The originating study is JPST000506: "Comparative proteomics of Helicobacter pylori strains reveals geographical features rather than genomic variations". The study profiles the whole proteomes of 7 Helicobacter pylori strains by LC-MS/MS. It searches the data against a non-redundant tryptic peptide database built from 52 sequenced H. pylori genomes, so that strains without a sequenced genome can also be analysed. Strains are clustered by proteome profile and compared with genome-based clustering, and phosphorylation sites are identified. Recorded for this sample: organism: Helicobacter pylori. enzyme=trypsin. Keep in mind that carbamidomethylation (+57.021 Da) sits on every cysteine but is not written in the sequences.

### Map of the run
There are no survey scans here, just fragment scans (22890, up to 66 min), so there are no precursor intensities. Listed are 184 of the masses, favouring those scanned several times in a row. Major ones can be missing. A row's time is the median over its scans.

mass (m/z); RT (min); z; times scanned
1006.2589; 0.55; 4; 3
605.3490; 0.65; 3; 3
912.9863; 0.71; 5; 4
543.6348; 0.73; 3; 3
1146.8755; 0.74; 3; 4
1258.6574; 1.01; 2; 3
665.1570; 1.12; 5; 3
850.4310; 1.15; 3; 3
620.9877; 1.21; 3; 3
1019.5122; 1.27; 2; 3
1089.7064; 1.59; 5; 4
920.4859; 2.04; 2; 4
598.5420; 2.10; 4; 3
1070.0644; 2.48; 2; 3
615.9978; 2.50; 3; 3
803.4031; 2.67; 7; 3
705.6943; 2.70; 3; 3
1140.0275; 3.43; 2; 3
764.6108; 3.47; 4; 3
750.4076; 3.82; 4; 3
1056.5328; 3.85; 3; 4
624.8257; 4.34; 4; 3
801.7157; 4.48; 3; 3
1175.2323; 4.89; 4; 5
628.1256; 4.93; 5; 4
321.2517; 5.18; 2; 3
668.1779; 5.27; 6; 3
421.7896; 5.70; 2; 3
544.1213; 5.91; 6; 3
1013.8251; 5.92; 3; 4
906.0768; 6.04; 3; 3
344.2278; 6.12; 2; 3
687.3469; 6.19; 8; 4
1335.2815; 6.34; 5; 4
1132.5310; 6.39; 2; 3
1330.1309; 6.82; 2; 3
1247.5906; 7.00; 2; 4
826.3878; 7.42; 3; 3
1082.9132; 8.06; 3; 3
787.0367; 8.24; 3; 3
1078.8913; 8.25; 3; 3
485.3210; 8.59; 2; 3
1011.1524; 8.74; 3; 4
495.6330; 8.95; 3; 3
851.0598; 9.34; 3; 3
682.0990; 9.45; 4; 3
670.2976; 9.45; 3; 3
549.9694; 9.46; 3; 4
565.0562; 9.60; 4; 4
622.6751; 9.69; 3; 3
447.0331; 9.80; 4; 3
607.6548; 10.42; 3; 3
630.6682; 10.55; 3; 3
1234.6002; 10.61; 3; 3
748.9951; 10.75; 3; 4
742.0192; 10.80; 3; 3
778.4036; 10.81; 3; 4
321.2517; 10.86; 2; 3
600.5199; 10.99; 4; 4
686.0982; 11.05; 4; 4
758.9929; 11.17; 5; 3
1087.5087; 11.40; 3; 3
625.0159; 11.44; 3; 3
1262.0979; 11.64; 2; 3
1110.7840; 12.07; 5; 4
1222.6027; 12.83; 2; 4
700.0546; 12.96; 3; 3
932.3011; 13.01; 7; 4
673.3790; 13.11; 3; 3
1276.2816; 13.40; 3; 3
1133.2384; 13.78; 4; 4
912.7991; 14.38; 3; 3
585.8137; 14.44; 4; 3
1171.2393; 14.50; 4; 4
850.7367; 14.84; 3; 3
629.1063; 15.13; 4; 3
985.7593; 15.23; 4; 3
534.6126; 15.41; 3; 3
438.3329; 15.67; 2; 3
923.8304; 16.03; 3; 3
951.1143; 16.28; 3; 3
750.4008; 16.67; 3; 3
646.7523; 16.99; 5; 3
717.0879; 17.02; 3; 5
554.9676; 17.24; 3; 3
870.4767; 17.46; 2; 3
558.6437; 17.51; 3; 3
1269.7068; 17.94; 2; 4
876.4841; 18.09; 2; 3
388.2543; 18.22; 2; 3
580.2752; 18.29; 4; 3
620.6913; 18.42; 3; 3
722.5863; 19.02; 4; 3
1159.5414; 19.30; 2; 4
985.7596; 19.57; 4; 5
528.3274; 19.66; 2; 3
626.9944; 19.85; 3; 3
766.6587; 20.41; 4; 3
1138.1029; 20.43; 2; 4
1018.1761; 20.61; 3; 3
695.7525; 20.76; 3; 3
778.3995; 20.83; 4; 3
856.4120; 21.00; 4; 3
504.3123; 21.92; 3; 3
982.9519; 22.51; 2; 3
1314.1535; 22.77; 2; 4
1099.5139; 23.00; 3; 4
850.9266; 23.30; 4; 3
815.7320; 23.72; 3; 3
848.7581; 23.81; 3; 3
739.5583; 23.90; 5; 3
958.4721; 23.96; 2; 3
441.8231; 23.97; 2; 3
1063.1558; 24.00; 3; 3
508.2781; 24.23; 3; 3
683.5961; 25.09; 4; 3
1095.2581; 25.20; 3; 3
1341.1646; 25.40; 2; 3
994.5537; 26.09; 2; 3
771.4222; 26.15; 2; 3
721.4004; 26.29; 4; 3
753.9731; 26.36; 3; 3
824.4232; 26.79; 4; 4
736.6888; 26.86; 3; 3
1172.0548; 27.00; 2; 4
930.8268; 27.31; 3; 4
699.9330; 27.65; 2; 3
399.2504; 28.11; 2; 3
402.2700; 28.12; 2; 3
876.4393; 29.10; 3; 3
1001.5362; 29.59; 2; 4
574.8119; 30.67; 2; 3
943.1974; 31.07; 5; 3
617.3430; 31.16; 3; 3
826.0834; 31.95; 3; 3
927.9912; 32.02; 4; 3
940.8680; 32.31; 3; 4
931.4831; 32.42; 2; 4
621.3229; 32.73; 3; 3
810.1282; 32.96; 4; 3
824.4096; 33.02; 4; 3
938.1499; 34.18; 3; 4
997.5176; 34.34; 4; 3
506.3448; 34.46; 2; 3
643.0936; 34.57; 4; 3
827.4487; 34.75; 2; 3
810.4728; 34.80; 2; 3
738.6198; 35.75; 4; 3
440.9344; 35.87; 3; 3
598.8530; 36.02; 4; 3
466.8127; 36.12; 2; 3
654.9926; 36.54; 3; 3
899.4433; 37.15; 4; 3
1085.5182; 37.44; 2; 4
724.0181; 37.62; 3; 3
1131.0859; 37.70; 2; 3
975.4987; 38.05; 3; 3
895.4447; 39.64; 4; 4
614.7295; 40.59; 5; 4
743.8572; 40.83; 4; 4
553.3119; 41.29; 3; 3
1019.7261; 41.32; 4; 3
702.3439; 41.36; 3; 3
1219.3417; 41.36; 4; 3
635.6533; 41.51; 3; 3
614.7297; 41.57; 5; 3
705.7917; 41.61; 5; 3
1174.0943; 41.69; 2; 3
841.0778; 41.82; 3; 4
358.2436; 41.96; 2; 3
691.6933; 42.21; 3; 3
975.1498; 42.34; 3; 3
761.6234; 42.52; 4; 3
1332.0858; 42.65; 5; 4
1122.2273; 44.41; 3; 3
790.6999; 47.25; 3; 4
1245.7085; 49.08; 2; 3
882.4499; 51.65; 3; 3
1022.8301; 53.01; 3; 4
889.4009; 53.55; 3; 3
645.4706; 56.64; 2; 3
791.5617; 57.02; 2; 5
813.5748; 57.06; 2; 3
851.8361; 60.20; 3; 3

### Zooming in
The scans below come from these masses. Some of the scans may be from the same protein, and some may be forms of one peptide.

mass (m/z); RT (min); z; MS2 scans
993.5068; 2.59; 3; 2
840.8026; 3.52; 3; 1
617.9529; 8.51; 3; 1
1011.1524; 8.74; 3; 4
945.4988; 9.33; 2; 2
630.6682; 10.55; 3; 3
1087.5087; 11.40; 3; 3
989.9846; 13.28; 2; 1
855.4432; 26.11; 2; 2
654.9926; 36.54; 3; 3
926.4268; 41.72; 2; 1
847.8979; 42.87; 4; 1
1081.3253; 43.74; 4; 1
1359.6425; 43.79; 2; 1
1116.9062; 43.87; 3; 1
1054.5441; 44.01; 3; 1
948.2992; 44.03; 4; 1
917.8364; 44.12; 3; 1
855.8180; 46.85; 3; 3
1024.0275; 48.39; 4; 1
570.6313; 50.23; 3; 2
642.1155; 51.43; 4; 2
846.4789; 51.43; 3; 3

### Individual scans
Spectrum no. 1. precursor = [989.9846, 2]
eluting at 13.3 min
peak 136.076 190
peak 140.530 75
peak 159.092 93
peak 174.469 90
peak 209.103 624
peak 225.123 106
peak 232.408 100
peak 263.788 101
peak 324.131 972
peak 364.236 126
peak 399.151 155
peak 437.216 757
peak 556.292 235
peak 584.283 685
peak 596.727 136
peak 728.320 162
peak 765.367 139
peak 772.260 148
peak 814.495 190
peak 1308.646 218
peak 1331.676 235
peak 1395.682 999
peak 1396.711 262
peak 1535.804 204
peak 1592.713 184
Ranked matches:
1) AHDLFPALWVCDLFM(+15.99)K [strong, 90%]
Protein: Ribonucleoside-diphosphate reductase subunit alpha (nrdA, Q9ZLF9)
Annotated peaks: 1395.682: y11, 209.103: b2, 324.131: b3, 437.216: b4, 584.283: b5, 1331.676: y11-CH4SO, 556.292: a5, 159.092: immonium W

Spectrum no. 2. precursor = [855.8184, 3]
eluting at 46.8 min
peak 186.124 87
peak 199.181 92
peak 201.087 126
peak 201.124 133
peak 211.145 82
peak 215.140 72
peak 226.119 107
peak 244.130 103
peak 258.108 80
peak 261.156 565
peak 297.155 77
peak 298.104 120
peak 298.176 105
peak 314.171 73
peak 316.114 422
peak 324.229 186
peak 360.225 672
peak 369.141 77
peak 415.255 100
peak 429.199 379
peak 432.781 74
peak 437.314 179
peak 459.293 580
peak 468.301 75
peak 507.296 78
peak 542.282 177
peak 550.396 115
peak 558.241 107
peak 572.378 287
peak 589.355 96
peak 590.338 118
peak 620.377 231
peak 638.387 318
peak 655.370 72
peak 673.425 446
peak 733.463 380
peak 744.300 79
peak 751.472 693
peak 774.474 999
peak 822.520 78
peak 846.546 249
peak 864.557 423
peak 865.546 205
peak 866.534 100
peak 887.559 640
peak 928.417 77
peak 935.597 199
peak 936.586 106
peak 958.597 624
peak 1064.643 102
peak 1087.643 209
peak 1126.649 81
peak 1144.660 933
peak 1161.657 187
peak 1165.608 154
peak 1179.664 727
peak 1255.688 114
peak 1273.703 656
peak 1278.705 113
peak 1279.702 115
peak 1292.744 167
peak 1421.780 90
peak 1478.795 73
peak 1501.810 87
Ranked matches:
1) EGKPLLIIAEDIEGEALTTLVVNK [very strong, 99%]
Protein: Chaperonin GroEL (groEL, P42383)
Annotated peaks: 261.156: y2, 360.225: y3, 459.293: y4, 572.378: y5, 673.425: y6, 774.474: y7, 887.559: y8, 958.597: y9, 1087.643: y10, 1144.660: y11, 1273.703: y12, 1501.810: y14, 638.387: b6, 751.472: b7, 864.557: b8, 432.781: b8++, 935.597: b9, 468.301: b9++, 1064.643: b10, 1179.664: b11, 590.338: b11++, 1292.744: b12, 1421.780: b13, 244.130: y2-NH3, 1126.649: y11-H2O, 1255.688: y12-H2O, 297.155: b3-H2O, 507.296: b5-H2O, 620.377: b6-H2O, 733.463: b7-H2O, 846.546: b8-H2O, 1161.657: b11-H2O, 186.124: int(GK), 201.087: int(AE), 211.145: int(PL), 215.140: int(LT), 258.108: int(GEA), 298.104: int(AED-H2O), 314.171: int(IAE), 316.114: int(AED), 324.229: int(PLL), 415.255: int(TTLV), 429.199: int(IAED), 437.314: int(PLLI), 550.396: int(PLLII)

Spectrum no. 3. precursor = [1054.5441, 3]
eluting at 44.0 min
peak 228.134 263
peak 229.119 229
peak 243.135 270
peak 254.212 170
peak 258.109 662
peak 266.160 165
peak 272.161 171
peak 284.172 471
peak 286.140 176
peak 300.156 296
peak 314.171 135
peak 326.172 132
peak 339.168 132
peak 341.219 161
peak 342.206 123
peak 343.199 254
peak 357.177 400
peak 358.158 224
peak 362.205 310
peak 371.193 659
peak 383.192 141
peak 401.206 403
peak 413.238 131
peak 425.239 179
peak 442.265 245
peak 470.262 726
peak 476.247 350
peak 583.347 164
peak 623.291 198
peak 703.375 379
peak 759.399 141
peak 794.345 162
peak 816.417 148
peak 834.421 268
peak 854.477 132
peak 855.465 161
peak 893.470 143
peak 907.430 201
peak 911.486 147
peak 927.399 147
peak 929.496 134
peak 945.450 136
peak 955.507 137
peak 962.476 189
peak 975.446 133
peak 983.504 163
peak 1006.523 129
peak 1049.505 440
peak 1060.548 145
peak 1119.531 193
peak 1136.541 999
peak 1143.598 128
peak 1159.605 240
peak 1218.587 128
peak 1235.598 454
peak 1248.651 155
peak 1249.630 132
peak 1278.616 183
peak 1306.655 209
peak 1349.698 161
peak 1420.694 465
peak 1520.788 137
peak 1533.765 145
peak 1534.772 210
Ranked matches:
1) SLAEINSTIMVIVQEINAVSSQMNLNSQK [very strong, 99%]
Protein: Methyl-accepting chemotaxis protein TlpB (tlpB, A0AAE7AND4)
Annotated peaks: 362.205: y3, 476.247: y4, 703.375: y6, 834.421: y7, 962.476: y8, 1049.505: y9, 1136.541: y10, 1235.598: y11, 1306.655: y12, 1420.694: y13, 1533.765: y14, 272.161: b3, 401.206: b4, 816.417: b8, 929.496: b9, 1060.548: b10, 1159.605: b11, 945.450: y8-NH3, 1119.531: y10-NH3, 1218.587: y11-NH3, 383.192: b4-H2O, 911.486: b9-H2O, 314.171: int(LAE), 339.168: int(EIN-H2O), 341.219: int(IVQ), 357.177: int(EIN), 371.193: int(QEI), 470.262: int(IVQE), 1534.772: y14 iso1

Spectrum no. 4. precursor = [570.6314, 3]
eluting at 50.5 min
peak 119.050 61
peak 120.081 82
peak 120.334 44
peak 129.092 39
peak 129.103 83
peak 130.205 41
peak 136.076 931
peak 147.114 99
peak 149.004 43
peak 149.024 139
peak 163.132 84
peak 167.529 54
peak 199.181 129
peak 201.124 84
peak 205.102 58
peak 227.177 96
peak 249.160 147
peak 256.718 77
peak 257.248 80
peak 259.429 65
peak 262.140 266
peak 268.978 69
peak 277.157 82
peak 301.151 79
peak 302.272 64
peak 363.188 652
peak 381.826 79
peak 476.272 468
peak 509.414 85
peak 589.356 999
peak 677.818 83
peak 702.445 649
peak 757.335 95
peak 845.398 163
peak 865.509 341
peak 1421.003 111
Ranked matches:
1) MTAQLDNAYILLTDK [very strong, 99%]
Protein: Chaperonin GroEL (groEL, P42383)
Annotated peaks: 147.114: y1, 262.140: y2, 363.188: y3, 476.272: y4, 589.356: y5, 702.445: y6, 865.509: y7, 845.398: b8, 129.103: y1-H2O, 205.102: a2, 199.181: int(IL-CO), 227.177: int(IL), 249.160: int(YI-CO), 277.157: int(YI), 301.151: int(TAQ), 136.076: immonium Y

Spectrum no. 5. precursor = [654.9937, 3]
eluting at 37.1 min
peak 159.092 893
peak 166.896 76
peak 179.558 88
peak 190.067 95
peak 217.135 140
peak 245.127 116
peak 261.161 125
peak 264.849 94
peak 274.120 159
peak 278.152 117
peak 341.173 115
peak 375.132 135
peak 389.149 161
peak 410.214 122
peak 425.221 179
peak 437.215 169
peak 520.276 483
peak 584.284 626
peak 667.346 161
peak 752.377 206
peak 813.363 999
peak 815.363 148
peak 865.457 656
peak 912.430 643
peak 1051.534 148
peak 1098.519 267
Ranked matches:
1) AHDLFPALWVCDLFMK [very strong, 99%]
Protein: Ribonucleoside-diphosphate reductase subunit alpha (nrdA, Q9ZLF9)
Annotated peaks: 278.152: y2, 425.221: y3, 813.363: y6, 912.430: y7, 1098.519: y8, 437.215: b4, 584.284: b5, 341.173: b6++, 752.377: b7, 865.457: b8, 1051.534: b9, 217.135: int(FP-CO), 245.127: int(FP), 261.161: int(LF), 375.132: int(VCD), 389.149: int(CDL), 159.092: immonium W

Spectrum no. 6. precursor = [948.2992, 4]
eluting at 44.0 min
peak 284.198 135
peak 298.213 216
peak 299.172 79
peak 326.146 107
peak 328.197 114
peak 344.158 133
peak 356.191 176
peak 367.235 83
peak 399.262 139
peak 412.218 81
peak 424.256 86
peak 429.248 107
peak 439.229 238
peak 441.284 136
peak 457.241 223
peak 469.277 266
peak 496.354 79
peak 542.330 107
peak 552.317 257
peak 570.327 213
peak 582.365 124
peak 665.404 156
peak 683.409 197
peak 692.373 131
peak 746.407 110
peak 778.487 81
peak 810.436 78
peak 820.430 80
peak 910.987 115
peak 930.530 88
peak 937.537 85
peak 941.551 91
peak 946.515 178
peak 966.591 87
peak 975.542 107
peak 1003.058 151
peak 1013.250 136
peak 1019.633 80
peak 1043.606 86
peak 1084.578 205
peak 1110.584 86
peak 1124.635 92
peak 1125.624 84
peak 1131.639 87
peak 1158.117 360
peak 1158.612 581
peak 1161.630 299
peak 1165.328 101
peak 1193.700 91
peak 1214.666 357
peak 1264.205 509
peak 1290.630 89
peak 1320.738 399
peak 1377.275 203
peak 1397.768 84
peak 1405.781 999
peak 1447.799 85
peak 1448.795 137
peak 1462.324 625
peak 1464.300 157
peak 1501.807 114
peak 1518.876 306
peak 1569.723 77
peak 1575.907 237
Ranked matches:
1) AILTGGGALLLGLIVLFYLAYRPKDEVLQGFLEAR [strong, 95%]
Protein: a variant or close relative of 36 kDa antigen (HP_1488, P94851)
Annotated peaks: 692.373: y6, 820.430: y7, 1161.630: y10, 1501.807: y13, 910.987: y15++, 946.515: y16++, 1003.058: y17++, 1084.578: y18++, 1158.117: y19++, 1214.666: y20++, 1264.205: y21++, 1320.738: y22++, 1377.275: y23++, 1405.781: y24++, 937.537: y24+++, 1462.324: y25++, 1518.876: y26++, 298.213: b3, 399.262: b4, 570.327: b7, 1193.700: b23++, 552.317: b7-H2O, 1019.633: b12-H2O, 542.330: a7, 284.198: int(LLG), 299.172: int(LQG), 1158.612: y19++ iso1

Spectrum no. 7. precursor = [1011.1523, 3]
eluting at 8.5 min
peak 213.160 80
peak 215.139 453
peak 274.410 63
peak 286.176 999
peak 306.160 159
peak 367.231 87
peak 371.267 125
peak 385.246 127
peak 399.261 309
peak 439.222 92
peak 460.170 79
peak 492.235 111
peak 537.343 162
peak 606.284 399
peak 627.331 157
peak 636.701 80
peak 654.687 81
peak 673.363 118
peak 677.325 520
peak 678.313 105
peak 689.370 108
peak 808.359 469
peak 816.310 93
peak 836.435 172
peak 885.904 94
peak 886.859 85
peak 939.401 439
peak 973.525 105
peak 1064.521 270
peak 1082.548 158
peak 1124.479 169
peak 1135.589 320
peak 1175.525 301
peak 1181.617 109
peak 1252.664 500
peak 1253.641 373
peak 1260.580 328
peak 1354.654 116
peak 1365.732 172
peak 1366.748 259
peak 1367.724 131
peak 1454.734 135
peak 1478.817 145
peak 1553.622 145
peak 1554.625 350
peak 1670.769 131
Ranked matches:
1) GVELSSHLTSAVALIGDEQNAMMANWMR [strong, 90%]
Protein: Chaperone protein HtpG (htpG, P56116)
Annotated peaks: 306.160: y2, 492.235: y3, 606.284: y4, 677.325: y5, 808.359: y6, 939.401: y7, 1124.479: y9, 1553.622: y13, 1082.548: b11, 1181.617: b12, 1252.664: b13, 1365.732: b14, 1478.817: b15, 1064.521: b11-H2O, 1354.654: b26-H2O++

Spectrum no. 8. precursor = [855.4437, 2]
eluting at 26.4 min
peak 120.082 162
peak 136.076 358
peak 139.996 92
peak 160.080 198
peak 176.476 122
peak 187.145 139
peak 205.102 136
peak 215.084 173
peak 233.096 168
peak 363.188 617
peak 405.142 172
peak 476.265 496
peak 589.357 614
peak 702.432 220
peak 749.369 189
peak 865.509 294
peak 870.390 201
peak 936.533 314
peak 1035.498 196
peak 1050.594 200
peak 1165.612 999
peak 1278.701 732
Same neutral mass as scan 4, at another charge, but 24 min earlier. The peaks in common include that scan's y3, y4, y5, y6 and y7.
Ranked matches:
1) MTAQLDNAYILLTDK [very strong, 99%]
Protein: Chaperonin GroEL (groEL, P42383)
Annotated peaks: 363.188: y3, 476.265: y4, 589.357: y5, 702.432: y6, 865.509: y7, 936.533: y8, 1050.594: y9, 1165.612: y10, 1278.701: y11, 233.096: b2, 215.084: b2-H2O, 205.102: a2, 136.076: immonium Y

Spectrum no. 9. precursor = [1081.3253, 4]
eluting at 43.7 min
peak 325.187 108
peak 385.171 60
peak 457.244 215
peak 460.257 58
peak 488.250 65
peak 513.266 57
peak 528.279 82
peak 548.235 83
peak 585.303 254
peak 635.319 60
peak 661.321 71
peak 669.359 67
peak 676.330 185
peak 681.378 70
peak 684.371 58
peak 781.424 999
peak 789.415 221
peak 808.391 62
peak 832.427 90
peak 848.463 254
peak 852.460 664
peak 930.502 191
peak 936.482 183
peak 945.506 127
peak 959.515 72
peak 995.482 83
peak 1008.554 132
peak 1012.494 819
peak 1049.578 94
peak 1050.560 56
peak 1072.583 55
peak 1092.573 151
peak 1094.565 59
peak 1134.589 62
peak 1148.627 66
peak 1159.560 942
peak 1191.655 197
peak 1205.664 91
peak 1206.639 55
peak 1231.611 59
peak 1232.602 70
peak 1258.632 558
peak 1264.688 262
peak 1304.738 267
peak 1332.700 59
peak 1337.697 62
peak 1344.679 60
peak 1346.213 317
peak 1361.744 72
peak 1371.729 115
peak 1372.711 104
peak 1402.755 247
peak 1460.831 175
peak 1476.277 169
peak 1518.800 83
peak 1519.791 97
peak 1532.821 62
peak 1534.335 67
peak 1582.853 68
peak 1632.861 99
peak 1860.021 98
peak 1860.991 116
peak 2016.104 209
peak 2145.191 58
Ranked matches:
1) SGASLYLRPFVIGVGDNLGVKPASEYLFIVFCAPVGAYFK [very strong, 99%]
Protein: Branched-chain-amino-acid aminotransferase (ilvE, A0ABD7CEI6)
Annotated peaks: 457.244: y3, 528.279: y4, 585.303: y5, 684.371: y6, 781.424: y7, 852.460: y8, 1012.494: y9, 1159.560: y10, 1258.632: y11, 1371.729: y12, 1518.800: y13, 848.463: b8, 945.506: b9, 1092.573: b10, 1191.655: b11, 1304.738: b12, 1361.744: b13, 681.378: b13++, 1460.831: b14, 1632.861: b16, 1860.021: b18, 930.502: b18++, 2016.104: b20, 1008.554: b20++, 1072.583: b21++, 1264.688: b25++, 1346.213: b26++, 1402.755: b27++, 1476.277: b28++, 1532.821: b29++, 995.482: y9-NH3, 1337.697: b26-NH3++, 1860.991: b35-NH3++, 325.187: int(APVG), 385.171: int(PASE), 488.250: int(PVGAY), 548.235: int(PASEY), 635.319: int(PVGAYF), 661.321: int(PASEYL), 1519.791: y13 iso1

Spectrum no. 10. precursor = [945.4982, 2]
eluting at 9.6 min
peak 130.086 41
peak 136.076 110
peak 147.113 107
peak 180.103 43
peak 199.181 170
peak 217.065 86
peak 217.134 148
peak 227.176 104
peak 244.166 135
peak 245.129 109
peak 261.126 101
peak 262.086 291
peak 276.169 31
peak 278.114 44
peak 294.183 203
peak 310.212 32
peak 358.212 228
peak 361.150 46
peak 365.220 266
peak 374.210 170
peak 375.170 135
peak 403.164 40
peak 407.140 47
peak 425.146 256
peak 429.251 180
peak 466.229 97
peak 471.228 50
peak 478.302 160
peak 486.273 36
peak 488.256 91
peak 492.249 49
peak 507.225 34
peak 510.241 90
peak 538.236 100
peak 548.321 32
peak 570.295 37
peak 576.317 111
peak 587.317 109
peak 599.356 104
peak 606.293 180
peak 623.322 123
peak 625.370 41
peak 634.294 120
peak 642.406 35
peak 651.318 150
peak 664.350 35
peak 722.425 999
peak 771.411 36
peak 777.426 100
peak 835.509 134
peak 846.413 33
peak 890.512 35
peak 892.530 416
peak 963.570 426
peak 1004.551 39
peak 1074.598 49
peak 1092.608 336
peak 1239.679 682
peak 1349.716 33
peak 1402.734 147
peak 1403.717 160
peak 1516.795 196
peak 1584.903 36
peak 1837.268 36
Ranked matches:
1) ILM(+15.99)NYFEAGLPFLAFK [very strong, 99%]
Protein: Ribonucleoside-diphosphate reductase subunit alpha (nrdA, Q9ZLF9)
Annotated peaks: 147.113: y1, 294.183: y2, 365.220: y3, 478.302: y4, 625.370: y5, 722.425: y6, 835.509: y7, 892.530: y8, 963.570: y9, 1092.608: y10, 1239.679: y11, 1402.734: y12, 1516.795: y13, 227.176: b2, 374.210: b3, 488.256: b4, 651.318: b5, 130.086: y1-NH3, 276.169: y2-H2O, 1074.598: y10-H2O, 310.212: b3-CH4SO, 471.228: b4-NH3, 587.317: b5-CH4SO, 634.294: b5-NH3, 199.181: a2, 623.322: a5, 217.134: int(PF-CO), 245.129: int(PF), 261.126: int(LM(+15.99)), 262.086: int(M(+15.99)N), 278.114: int(NY), 358.212: int(LPF), 375.170: int(LM(+15.99)N), 425.146: int(M(+15.99)NY), 429.251: int(PFLA), 538.236: int(LM(+15.99)NY), 576.317: int(PFLAF), 136.076: immonium Y

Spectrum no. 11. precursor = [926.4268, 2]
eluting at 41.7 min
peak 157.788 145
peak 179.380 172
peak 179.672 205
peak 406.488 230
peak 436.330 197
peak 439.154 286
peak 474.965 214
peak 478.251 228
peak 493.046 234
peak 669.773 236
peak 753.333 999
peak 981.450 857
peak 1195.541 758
Ranked matches:
1) GIEDELDVVEGMQFDR [weak, 60%]
2) another sequence or form [weak, 40%]
Protein: Chaperonin GroEL (groEL, P42383), if the peptide is right
Annotated peaks: 753.333: y6, 981.450: y8, 1195.541: y10

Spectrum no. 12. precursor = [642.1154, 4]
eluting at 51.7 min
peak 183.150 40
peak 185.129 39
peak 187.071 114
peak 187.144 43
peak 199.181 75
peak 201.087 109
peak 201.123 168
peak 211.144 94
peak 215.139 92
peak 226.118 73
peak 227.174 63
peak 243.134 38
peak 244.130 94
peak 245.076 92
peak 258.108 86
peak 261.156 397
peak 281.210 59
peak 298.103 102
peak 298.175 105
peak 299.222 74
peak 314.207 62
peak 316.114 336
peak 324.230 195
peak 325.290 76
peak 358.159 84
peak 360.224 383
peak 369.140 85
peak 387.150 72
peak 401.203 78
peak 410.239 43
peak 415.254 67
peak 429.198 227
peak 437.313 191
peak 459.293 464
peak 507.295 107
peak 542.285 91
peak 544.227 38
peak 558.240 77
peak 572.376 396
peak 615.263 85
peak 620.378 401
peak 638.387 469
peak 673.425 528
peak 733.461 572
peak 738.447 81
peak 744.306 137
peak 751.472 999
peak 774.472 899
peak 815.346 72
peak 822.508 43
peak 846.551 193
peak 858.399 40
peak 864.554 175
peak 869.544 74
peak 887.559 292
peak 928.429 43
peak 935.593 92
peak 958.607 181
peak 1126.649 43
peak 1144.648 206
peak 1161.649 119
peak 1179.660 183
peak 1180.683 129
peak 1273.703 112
Same neutral mass as scan 2, at another charge, but 5 min later. The peaks in common include that scan's y3, y4, y5, y6, y7, y8, y11 and y12.
Ranked matches:
1) EGKPLLIIAEDIEGEALTTLVVNK [very strong, 99%]
Protein: Chaperonin GroEL (groEL, P42383)
Annotated peaks: 261.156: y2, 360.224: y3, 459.293: y4, 572.376: y5, 673.425: y6, 774.472: y7, 887.559: y8, 1144.648: y11, 1273.703: y12, 187.071: b2, 638.387: b6, 751.472: b7, 864.554: b8, 935.593: b9, 1179.660: b11, 244.130: y2-NH3, 869.544: y8-H2O, 1126.649: y11-H2O, 507.295: b5-H2O, 620.378: b6-H2O, 733.461: b7-H2O, 846.551: b8-H2O, 1161.649: b11-H2O, 183.150: int(PL-CO), 185.129: int(IA), 187.144: int(LT-CO), 199.181: int(LL-CO), 201.087: int(AE), 211.144: int(PL), 215.139: int(LT), 227.174: int(LL), 243.134: int(IE), 245.076: int(ED), 258.108: int(GEA), 298.103: int(AED-H2O), 314.207: int(TLV), 316.114: int(AED), 324.230: int(PLL), 358.159: int(EDI), 387.150: int(EGEA), 415.254: int(TTLV), 429.198: int(IAED), 437.313: int(PLLI)

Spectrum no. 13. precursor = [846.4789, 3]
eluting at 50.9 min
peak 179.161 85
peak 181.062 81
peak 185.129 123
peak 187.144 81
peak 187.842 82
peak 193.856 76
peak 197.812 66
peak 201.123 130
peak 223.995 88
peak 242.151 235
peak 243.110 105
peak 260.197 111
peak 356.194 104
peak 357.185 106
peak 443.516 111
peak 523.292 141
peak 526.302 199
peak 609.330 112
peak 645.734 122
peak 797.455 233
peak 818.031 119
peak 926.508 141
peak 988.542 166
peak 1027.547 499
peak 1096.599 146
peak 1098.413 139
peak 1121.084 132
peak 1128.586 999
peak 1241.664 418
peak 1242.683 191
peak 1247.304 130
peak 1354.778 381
Ranked matches:
1) IALQNAVSVSSLLLTTEATVHEIK [strong, 90%]
Protein: Chaperonin GroEL (groEL, P42383)
Annotated peaks: 260.197: y2, 526.302: y4, 926.508: y8, 1027.547: y9, 1128.586: y10, 1241.664: y11, 1354.778: y12, 185.129: b2, 797.455: b8, 523.292: b5-NH3, 201.123: int(SL), 242.151: int(LQ), 243.110: int(QN), 356.194: int(LQN)

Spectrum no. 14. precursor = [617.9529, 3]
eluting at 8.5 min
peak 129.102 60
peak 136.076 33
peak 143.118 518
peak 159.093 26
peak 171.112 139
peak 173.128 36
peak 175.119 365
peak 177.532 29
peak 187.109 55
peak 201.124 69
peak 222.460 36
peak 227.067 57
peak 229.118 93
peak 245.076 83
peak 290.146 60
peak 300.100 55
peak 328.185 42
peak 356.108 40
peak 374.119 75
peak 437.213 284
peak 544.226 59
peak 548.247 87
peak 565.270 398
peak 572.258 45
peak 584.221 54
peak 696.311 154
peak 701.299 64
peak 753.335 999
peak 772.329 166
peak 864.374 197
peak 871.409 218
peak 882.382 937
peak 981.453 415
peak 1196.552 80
Ranked matches:
1) GIEDELDVVEGMQFDR [very strong, 99%]
Protein: Chaperonin GroEL (groEL, P42383)
Annotated peaks: 175.119: y1, 290.146: y2, 437.213: y3, 565.270: y4, 696.311: y5, 753.335: y6, 882.382: y7, 981.453: y8, 171.112: b2, 544.226: b5, 772.329: b7, 871.409: b8, 548.247: y4-NH3, 864.374: y7-H2O, 143.118: a2, 201.124: int(LD-CO), 227.067: int(ED-H2O), 229.118: int(LD), 245.076: int(ED), 328.185: int(LDV), 356.108: int(EDE-H2O), 374.119: int(EDE)

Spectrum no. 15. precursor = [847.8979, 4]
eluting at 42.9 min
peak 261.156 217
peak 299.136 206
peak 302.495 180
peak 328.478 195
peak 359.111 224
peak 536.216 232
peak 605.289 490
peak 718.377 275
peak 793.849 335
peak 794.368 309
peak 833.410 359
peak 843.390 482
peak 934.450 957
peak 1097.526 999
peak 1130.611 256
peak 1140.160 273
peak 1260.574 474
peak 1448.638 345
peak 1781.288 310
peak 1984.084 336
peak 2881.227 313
Ranked matches:
1) KFAYSHYDEVSQMVIAATSYYTDINTENK [strong, 90%]
Protein: Methyl-accepting chemotaxis protein TlpB (tlpB, A0AAE7AND4)
Annotated peaks: 261.156: y2, 605.289: y5, 718.377: y6, 833.410: y7, 934.450: y8, 1097.526: y9, 1260.574: y10, 1448.638: y12, 793.849: b13++, 843.390: b14++

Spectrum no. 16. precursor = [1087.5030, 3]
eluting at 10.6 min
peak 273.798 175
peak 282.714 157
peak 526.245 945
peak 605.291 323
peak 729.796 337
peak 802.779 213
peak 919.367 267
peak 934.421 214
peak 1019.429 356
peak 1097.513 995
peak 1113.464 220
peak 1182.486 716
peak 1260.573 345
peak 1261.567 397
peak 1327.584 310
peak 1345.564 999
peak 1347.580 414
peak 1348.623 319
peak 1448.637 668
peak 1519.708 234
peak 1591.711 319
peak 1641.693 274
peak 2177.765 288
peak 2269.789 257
Relative to scan 15, this peptide measures about 128.08 Da lighter. The peaks in common include that scan's y5, y9, y10 and y12. Shifted by that mass, divided by the ion's charge: that scan's b13++ to 729.796 (b12++ here).
Ranked matches:
1) FAYSHYDEVSQMVIAATSYYTDINTENK [strong, 90%]
Protein: Methyl-accepting chemotaxis protein TlpB (tlpB, A0AAE7AND4)
Annotated peaks: 605.291: y5, 1097.513: y9, 1260.573: y10, 1347.580: y11, 1448.637: y12, 1519.708: y13, 1327.584: b11, 729.796: b12++, 1261.567: y10 iso1

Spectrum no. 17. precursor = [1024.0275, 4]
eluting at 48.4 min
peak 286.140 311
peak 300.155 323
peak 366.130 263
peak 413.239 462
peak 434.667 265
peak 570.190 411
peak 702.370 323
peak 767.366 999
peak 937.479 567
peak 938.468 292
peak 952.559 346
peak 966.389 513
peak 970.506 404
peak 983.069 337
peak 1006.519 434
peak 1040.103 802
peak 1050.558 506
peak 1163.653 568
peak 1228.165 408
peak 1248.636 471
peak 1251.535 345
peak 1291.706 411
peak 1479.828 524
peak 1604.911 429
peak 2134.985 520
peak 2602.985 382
Ranked matches:
1) GM(+15.99)YDSPIDAAVDLYLDFLNVFISILQIIGIFSDRDK [strong, 90%]
Protein: Bax inhibitor-1/YccA family protein (BB432_06680, A0AAX0RJQ2)
Annotated peaks: 767.366: y6, 937.479: y8, 1050.558: y9, 1163.653: y10, 1291.706: y11, 1604.911: y14, 570.190: b5, 966.389: b9, 1251.535: b12, 286.140: int(AVD), 300.155: int(IDA), 366.130: int(YDS)

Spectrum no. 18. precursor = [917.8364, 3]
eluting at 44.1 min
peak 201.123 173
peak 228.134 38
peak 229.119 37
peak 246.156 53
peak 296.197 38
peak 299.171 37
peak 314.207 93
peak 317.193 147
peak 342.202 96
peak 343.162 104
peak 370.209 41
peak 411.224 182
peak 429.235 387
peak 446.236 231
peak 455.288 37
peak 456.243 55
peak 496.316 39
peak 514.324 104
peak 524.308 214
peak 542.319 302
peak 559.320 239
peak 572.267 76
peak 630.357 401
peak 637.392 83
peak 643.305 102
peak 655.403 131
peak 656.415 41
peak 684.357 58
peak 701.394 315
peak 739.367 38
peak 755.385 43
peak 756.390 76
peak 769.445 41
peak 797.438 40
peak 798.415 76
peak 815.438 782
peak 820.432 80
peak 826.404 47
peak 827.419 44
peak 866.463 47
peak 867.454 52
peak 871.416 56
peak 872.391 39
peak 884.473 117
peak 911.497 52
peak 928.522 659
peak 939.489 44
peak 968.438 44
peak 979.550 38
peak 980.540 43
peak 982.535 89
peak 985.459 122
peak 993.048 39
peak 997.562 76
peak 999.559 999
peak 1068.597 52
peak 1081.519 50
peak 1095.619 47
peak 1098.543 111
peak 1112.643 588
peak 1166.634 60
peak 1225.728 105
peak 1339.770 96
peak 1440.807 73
Ranked matches:
1) SILDIINDIADQTNLLALNAAIEAAR [very strong, 99%]
Protein: Methyl-accepting chemotaxis protein TlpB (tlpB, A0AAE7AND4)
Annotated peaks: 246.156: y2, 317.193: y3, 446.236: y4, 559.320: y5, 630.357: y6, 701.394: y7, 815.438: y8, 928.522: y9, 999.559: y10, 1112.643: y11, 1225.728: y12, 1339.770: y13, 1440.807: y14, 201.123: b2, 314.207: b3, 429.235: b4, 542.319: b5, 655.403: b6, 769.445: b7, 884.473: b8, 997.562: b9, 1068.597: b10, 798.415: y8-NH3, 911.497: y9-NH3, 982.535: y10-NH3, 1095.619: y11-NH3, 296.197: b3-H2O, 411.224: b4-H2O, 524.308: b5-H2O, 637.392: b6-H2O, 866.463: b8-H2O, 867.454: b8-NH3, 979.550: b9-H2O, 514.324: a5, 228.134: int(IN), 229.119: int(LD), 299.171: int(ALN), 342.202: int(ILD), 343.162: int(IND), 370.209: int(ALNA), 455.288: int(ILDI), 456.243: int(DIIN)

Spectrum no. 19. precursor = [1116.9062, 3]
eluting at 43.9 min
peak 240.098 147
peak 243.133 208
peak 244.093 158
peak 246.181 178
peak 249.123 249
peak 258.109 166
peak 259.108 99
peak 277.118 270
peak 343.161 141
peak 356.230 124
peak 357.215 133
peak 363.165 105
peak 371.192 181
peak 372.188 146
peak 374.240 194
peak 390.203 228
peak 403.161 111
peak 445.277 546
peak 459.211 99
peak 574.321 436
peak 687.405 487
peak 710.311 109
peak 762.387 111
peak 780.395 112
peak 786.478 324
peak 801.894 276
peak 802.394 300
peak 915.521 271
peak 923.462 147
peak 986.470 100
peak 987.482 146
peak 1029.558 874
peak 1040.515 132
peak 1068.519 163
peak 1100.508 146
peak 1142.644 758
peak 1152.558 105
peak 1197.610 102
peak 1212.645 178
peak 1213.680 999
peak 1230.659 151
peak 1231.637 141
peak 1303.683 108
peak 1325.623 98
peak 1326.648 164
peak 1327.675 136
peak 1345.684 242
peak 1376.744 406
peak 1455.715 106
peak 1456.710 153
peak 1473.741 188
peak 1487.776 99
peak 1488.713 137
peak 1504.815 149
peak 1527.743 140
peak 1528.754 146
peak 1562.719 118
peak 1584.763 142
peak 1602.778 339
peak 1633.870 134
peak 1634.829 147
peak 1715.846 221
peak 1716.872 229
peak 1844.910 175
Ranked matches: no confident match

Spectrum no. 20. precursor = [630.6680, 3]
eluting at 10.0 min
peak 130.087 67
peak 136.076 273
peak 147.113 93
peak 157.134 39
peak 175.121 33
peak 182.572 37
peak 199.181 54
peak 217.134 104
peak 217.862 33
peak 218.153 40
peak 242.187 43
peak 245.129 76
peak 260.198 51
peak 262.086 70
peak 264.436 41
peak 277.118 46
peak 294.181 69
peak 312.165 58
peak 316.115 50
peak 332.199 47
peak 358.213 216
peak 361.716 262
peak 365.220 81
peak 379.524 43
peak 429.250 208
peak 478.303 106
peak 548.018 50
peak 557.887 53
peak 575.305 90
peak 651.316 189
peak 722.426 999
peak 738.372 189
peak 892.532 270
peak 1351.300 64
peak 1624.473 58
The same neutral mass as scan 10, at another charge and at about the same time. Recurring here: scan 10's b5, y1, y2, y3, y4, y6 and y8.
Ranked matches:
1) ILM(+15.99)NYFEAGLPFLAFK [strong, 90%]
Protein: Ribonucleoside-diphosphate reductase subunit alpha (nrdA, Q9ZLF9)
Annotated peaks: 147.113: y1, 294.181: y2, 365.220: y3, 478.303: y4, 722.426: y6, 361.716: y6++, 892.532: y8, 651.316: b5, 130.087: y1-NH3, 199.181: a2, 217.134: int(PF-CO), 245.129: int(PF), 262.086: int(M(+15.99)N), 277.118: int(FE), 332.199: int(FLA), 358.213: int(LPF), 429.250: int(PFLA), 136.076: immonium Y

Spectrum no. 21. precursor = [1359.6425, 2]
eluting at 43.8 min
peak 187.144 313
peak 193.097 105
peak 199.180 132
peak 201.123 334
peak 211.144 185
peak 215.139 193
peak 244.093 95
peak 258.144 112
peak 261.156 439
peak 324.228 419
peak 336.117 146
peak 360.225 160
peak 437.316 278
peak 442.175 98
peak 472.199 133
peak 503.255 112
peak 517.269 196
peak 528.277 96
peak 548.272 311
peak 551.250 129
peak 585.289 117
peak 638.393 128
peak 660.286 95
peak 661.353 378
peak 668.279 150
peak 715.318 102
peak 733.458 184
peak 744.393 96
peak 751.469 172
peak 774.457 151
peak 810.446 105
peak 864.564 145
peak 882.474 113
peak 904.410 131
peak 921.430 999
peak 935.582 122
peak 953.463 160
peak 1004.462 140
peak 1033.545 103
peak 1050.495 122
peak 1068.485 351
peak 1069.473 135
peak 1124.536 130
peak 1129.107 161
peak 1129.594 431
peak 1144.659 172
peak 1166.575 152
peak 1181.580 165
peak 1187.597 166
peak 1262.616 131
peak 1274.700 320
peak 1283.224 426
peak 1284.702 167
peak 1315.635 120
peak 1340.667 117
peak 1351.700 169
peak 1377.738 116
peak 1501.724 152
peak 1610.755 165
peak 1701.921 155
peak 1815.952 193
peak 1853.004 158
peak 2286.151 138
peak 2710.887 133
Ranked matches:
1) GYDVLLLSDEIDAFVM(+15.99)PGVNEYDK [strong, 90%]
Protein: Chaperone protein HtpG (htpG, P56116)
Annotated peaks: 668.279: y5, 921.430: y8, 1068.485: y9, 336.117: b3, 548.272: b5, 661.353: b6, 904.410: y8-NH3, 1004.462: y9-CH4SO, 1315.635: b12-H2O, 193.097: a2

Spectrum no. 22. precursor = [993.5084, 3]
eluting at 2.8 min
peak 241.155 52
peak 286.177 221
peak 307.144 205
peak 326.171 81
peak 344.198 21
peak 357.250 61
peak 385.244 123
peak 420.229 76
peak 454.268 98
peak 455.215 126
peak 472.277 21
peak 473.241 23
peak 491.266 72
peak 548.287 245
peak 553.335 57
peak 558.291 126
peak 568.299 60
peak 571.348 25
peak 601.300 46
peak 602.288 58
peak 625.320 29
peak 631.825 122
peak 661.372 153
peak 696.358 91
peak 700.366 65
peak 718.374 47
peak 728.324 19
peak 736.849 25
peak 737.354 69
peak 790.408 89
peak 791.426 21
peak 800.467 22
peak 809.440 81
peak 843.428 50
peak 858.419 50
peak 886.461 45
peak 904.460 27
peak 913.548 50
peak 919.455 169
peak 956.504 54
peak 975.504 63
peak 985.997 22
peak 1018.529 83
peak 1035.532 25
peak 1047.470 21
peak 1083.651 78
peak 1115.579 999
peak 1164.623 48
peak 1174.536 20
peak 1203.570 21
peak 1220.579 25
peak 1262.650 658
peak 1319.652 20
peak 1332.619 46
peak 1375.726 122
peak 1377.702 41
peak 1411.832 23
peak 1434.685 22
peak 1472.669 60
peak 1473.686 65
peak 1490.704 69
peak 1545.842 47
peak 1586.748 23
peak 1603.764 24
Ranked matches:
1) TALVSVM(+15.99)WANNETGLIFPVEEIGAICK [very strong, 99%]
Protein: a variant or close relative of Cysteine desulfurase IscS (iscS, Q9ZML2)
Annotated peaks: 307.144: y2, 420.229: y3, 491.266: y4, 548.287: y5, 661.372: y6, 790.408: y7, 919.455: y8, 1018.529: y9, 1115.579: y10, 558.291: y10++, 1262.650: y11, 631.825: y11++, 1375.726: y12, 1545.842: y14, 286.177: b3, 385.244: b4, 472.277: b5, 571.348: b6, 718.374: b7, 904.460: b8, 975.504: b9, 1203.570: b11, 1332.619: b12, 1490.704: b14, 1603.764: b15, 454.268: b5-H2O, 553.335: b6-H2O, 700.366: b7-H2O, 886.461: b8-H2O, 1472.669: b14-H2O, 1473.686: b14-NH3, 1586.748: b15-NH3, 357.250: a4, 326.171: int(PVE), 344.198: int(FPV), 455.215: int(PVEE), 473.241: int(FPVE), 568.299: int(PVEEI), 625.320: int(PVEEIG)

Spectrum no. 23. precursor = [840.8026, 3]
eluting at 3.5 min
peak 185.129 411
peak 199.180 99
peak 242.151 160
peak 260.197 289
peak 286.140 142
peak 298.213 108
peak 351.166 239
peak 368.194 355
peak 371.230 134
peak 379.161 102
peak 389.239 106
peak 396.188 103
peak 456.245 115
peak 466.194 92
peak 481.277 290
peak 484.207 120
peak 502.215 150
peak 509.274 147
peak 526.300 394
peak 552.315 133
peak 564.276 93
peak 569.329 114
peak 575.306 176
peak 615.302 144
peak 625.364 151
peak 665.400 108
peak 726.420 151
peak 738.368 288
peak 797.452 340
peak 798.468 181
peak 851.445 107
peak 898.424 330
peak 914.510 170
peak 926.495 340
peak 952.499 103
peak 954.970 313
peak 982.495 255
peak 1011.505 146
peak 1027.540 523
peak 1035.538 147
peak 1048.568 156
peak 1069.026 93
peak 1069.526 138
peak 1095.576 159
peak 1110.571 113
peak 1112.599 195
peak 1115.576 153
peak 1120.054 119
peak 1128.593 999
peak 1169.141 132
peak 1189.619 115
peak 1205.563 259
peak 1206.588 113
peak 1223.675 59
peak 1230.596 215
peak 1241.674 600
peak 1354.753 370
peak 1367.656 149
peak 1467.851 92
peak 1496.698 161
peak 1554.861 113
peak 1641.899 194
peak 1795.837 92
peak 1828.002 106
Ranked matches:
1) IALQN(-17.03)AVSVSSLLLTTEATVHEIK [weak, 50%]
2) IALQ(-17.03)NAVSVSSLLLTTEATVHEIK [very weak, 25%]
3) another sequence or form [very weak, 25%]
Protein: Chaperonin GroEL (groEL, P42383), if the peptide is right
Annotated peaks for the first candidate: 260.197: y2, 389.239: y3, 526.300: y4, 625.364: y5, 726.420: y6, 797.452: y7, 926.495: y8, 1027.540: y9, 1128.593: y10, 1241.674: y11, 1354.753: y12, 1467.851: y13, 1554.861: y14, 1641.899: y15, 1828.002: y17, 914.510: y17++, 185.129: b2, 298.213: b3, 371.230: y3-H2O, 509.274: y4-NH3, 1110.571: y10-H2O, 1223.675: y11-H2O, 1035.538: b11-H2O, 242.151: int(LQ), 396.188: int(QN(-17.03)AV)

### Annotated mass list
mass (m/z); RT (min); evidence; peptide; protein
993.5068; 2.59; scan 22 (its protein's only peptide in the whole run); TALVSVM(+15.99)WANNETGLIFPVEEIGAICK; a variant or close relative of iscS (rests on one peptide)
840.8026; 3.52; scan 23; IALQN(-17.03)AVSVSSLLLTTEATVHEIK (only a guess); groEL, if the peptide is right
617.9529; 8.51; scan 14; GIEDELDVVEGMQFDR; groEL
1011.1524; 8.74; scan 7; GVELSSHLTSAVALIGDEQNAMMANWMR; htpG
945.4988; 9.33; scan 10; ILM(+15.99)NYFEAGLPFLAFK; nrdA
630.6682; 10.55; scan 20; ILM(+15.99)NYFEAGLPFLAFK; nrdA
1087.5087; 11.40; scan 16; FAYSHYDEVSQMVIAATSYYTDINTENK; tlpB
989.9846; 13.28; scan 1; AHDLFPALWVCDLFM(+15.99)K; nrdA
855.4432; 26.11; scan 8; MTAQLDNAYILLTDK; groEL
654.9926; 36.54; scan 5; AHDLFPALWVCDLFMK; nrdA
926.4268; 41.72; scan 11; GIEDELDVVEGMQFDR (uncertain); groEL, if the peptide is right
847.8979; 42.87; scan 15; KFAYSHYDEVSQMVIAATSYYTDINTENK; tlpB
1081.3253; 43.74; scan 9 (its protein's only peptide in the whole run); SGASLYLRPFVIGVGDNLGVKPASEYLFIVFCAPVGAYFK; ilvE (rests on one peptide)
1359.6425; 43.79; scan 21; GYDVLLLSDEIDAFVM(+15.99)PGVNEYDK; htpG
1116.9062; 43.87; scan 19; unknown; -
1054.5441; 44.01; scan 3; SLAEINSTIMVIVQEINAVSSQMNLNSQK; tlpB
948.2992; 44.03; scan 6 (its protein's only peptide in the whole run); AILTGGGALLLGLIVLFYLAYRPKDEVLQGFLEAR; a variant or close relative of HP_1488 (rests on one peptide)
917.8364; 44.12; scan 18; SILDIINDIADQTNLLALNAAIEAAR; tlpB
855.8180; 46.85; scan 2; EGKPLLIIAEDIEGEALTTLVVNK; groEL
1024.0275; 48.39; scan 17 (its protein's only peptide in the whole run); GM(+15.99)YDSPIDAAVDLYLDFLNVFISILQIIGIFSDRDK; Bax inhibitor-1/YccA family protein (A0AAX0RJQ2) (rests on one peptide)
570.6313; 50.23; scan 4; MTAQLDNAYILLTDK; groEL
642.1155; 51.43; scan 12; EGKPLLIIAEDIEGEALTTLVVNK; groEL
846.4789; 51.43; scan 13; IALQNAVSVSSLLLTTEATVHEIK; groEL

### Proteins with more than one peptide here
- Scans 1, 5, 10 and 20: 2 peptides of Ribonucleoside-diphosphate reductase subunit alpha (nrdA, Q9ZLF9). These scans cover residues 321-336 and 390-405 of its 788 residues.
- Scans 2, 4, 8, 12, 13 and 14: 4 peptides of Chaperonin GroEL (groEL, P42383). These scans cover residues 181-196, 210-224, 242-265 and 499-522 of its 546 residues. Scans 11 and 23 may belong here too.
- Scans 3, 15, 16 and 18: 4 peptides of Methyl-accepting chemotaxis protein TlpB (tlpB, A0AAE7AND4). These scans cover residues 167-195, 397-422 and 447-475 of its 565 residues.
- Scans 7 and 21: 2 peptides of Chaperone protein HtpG (htpG, P56116). These scans cover residues 455-478 and 523-550 of its 621 residues.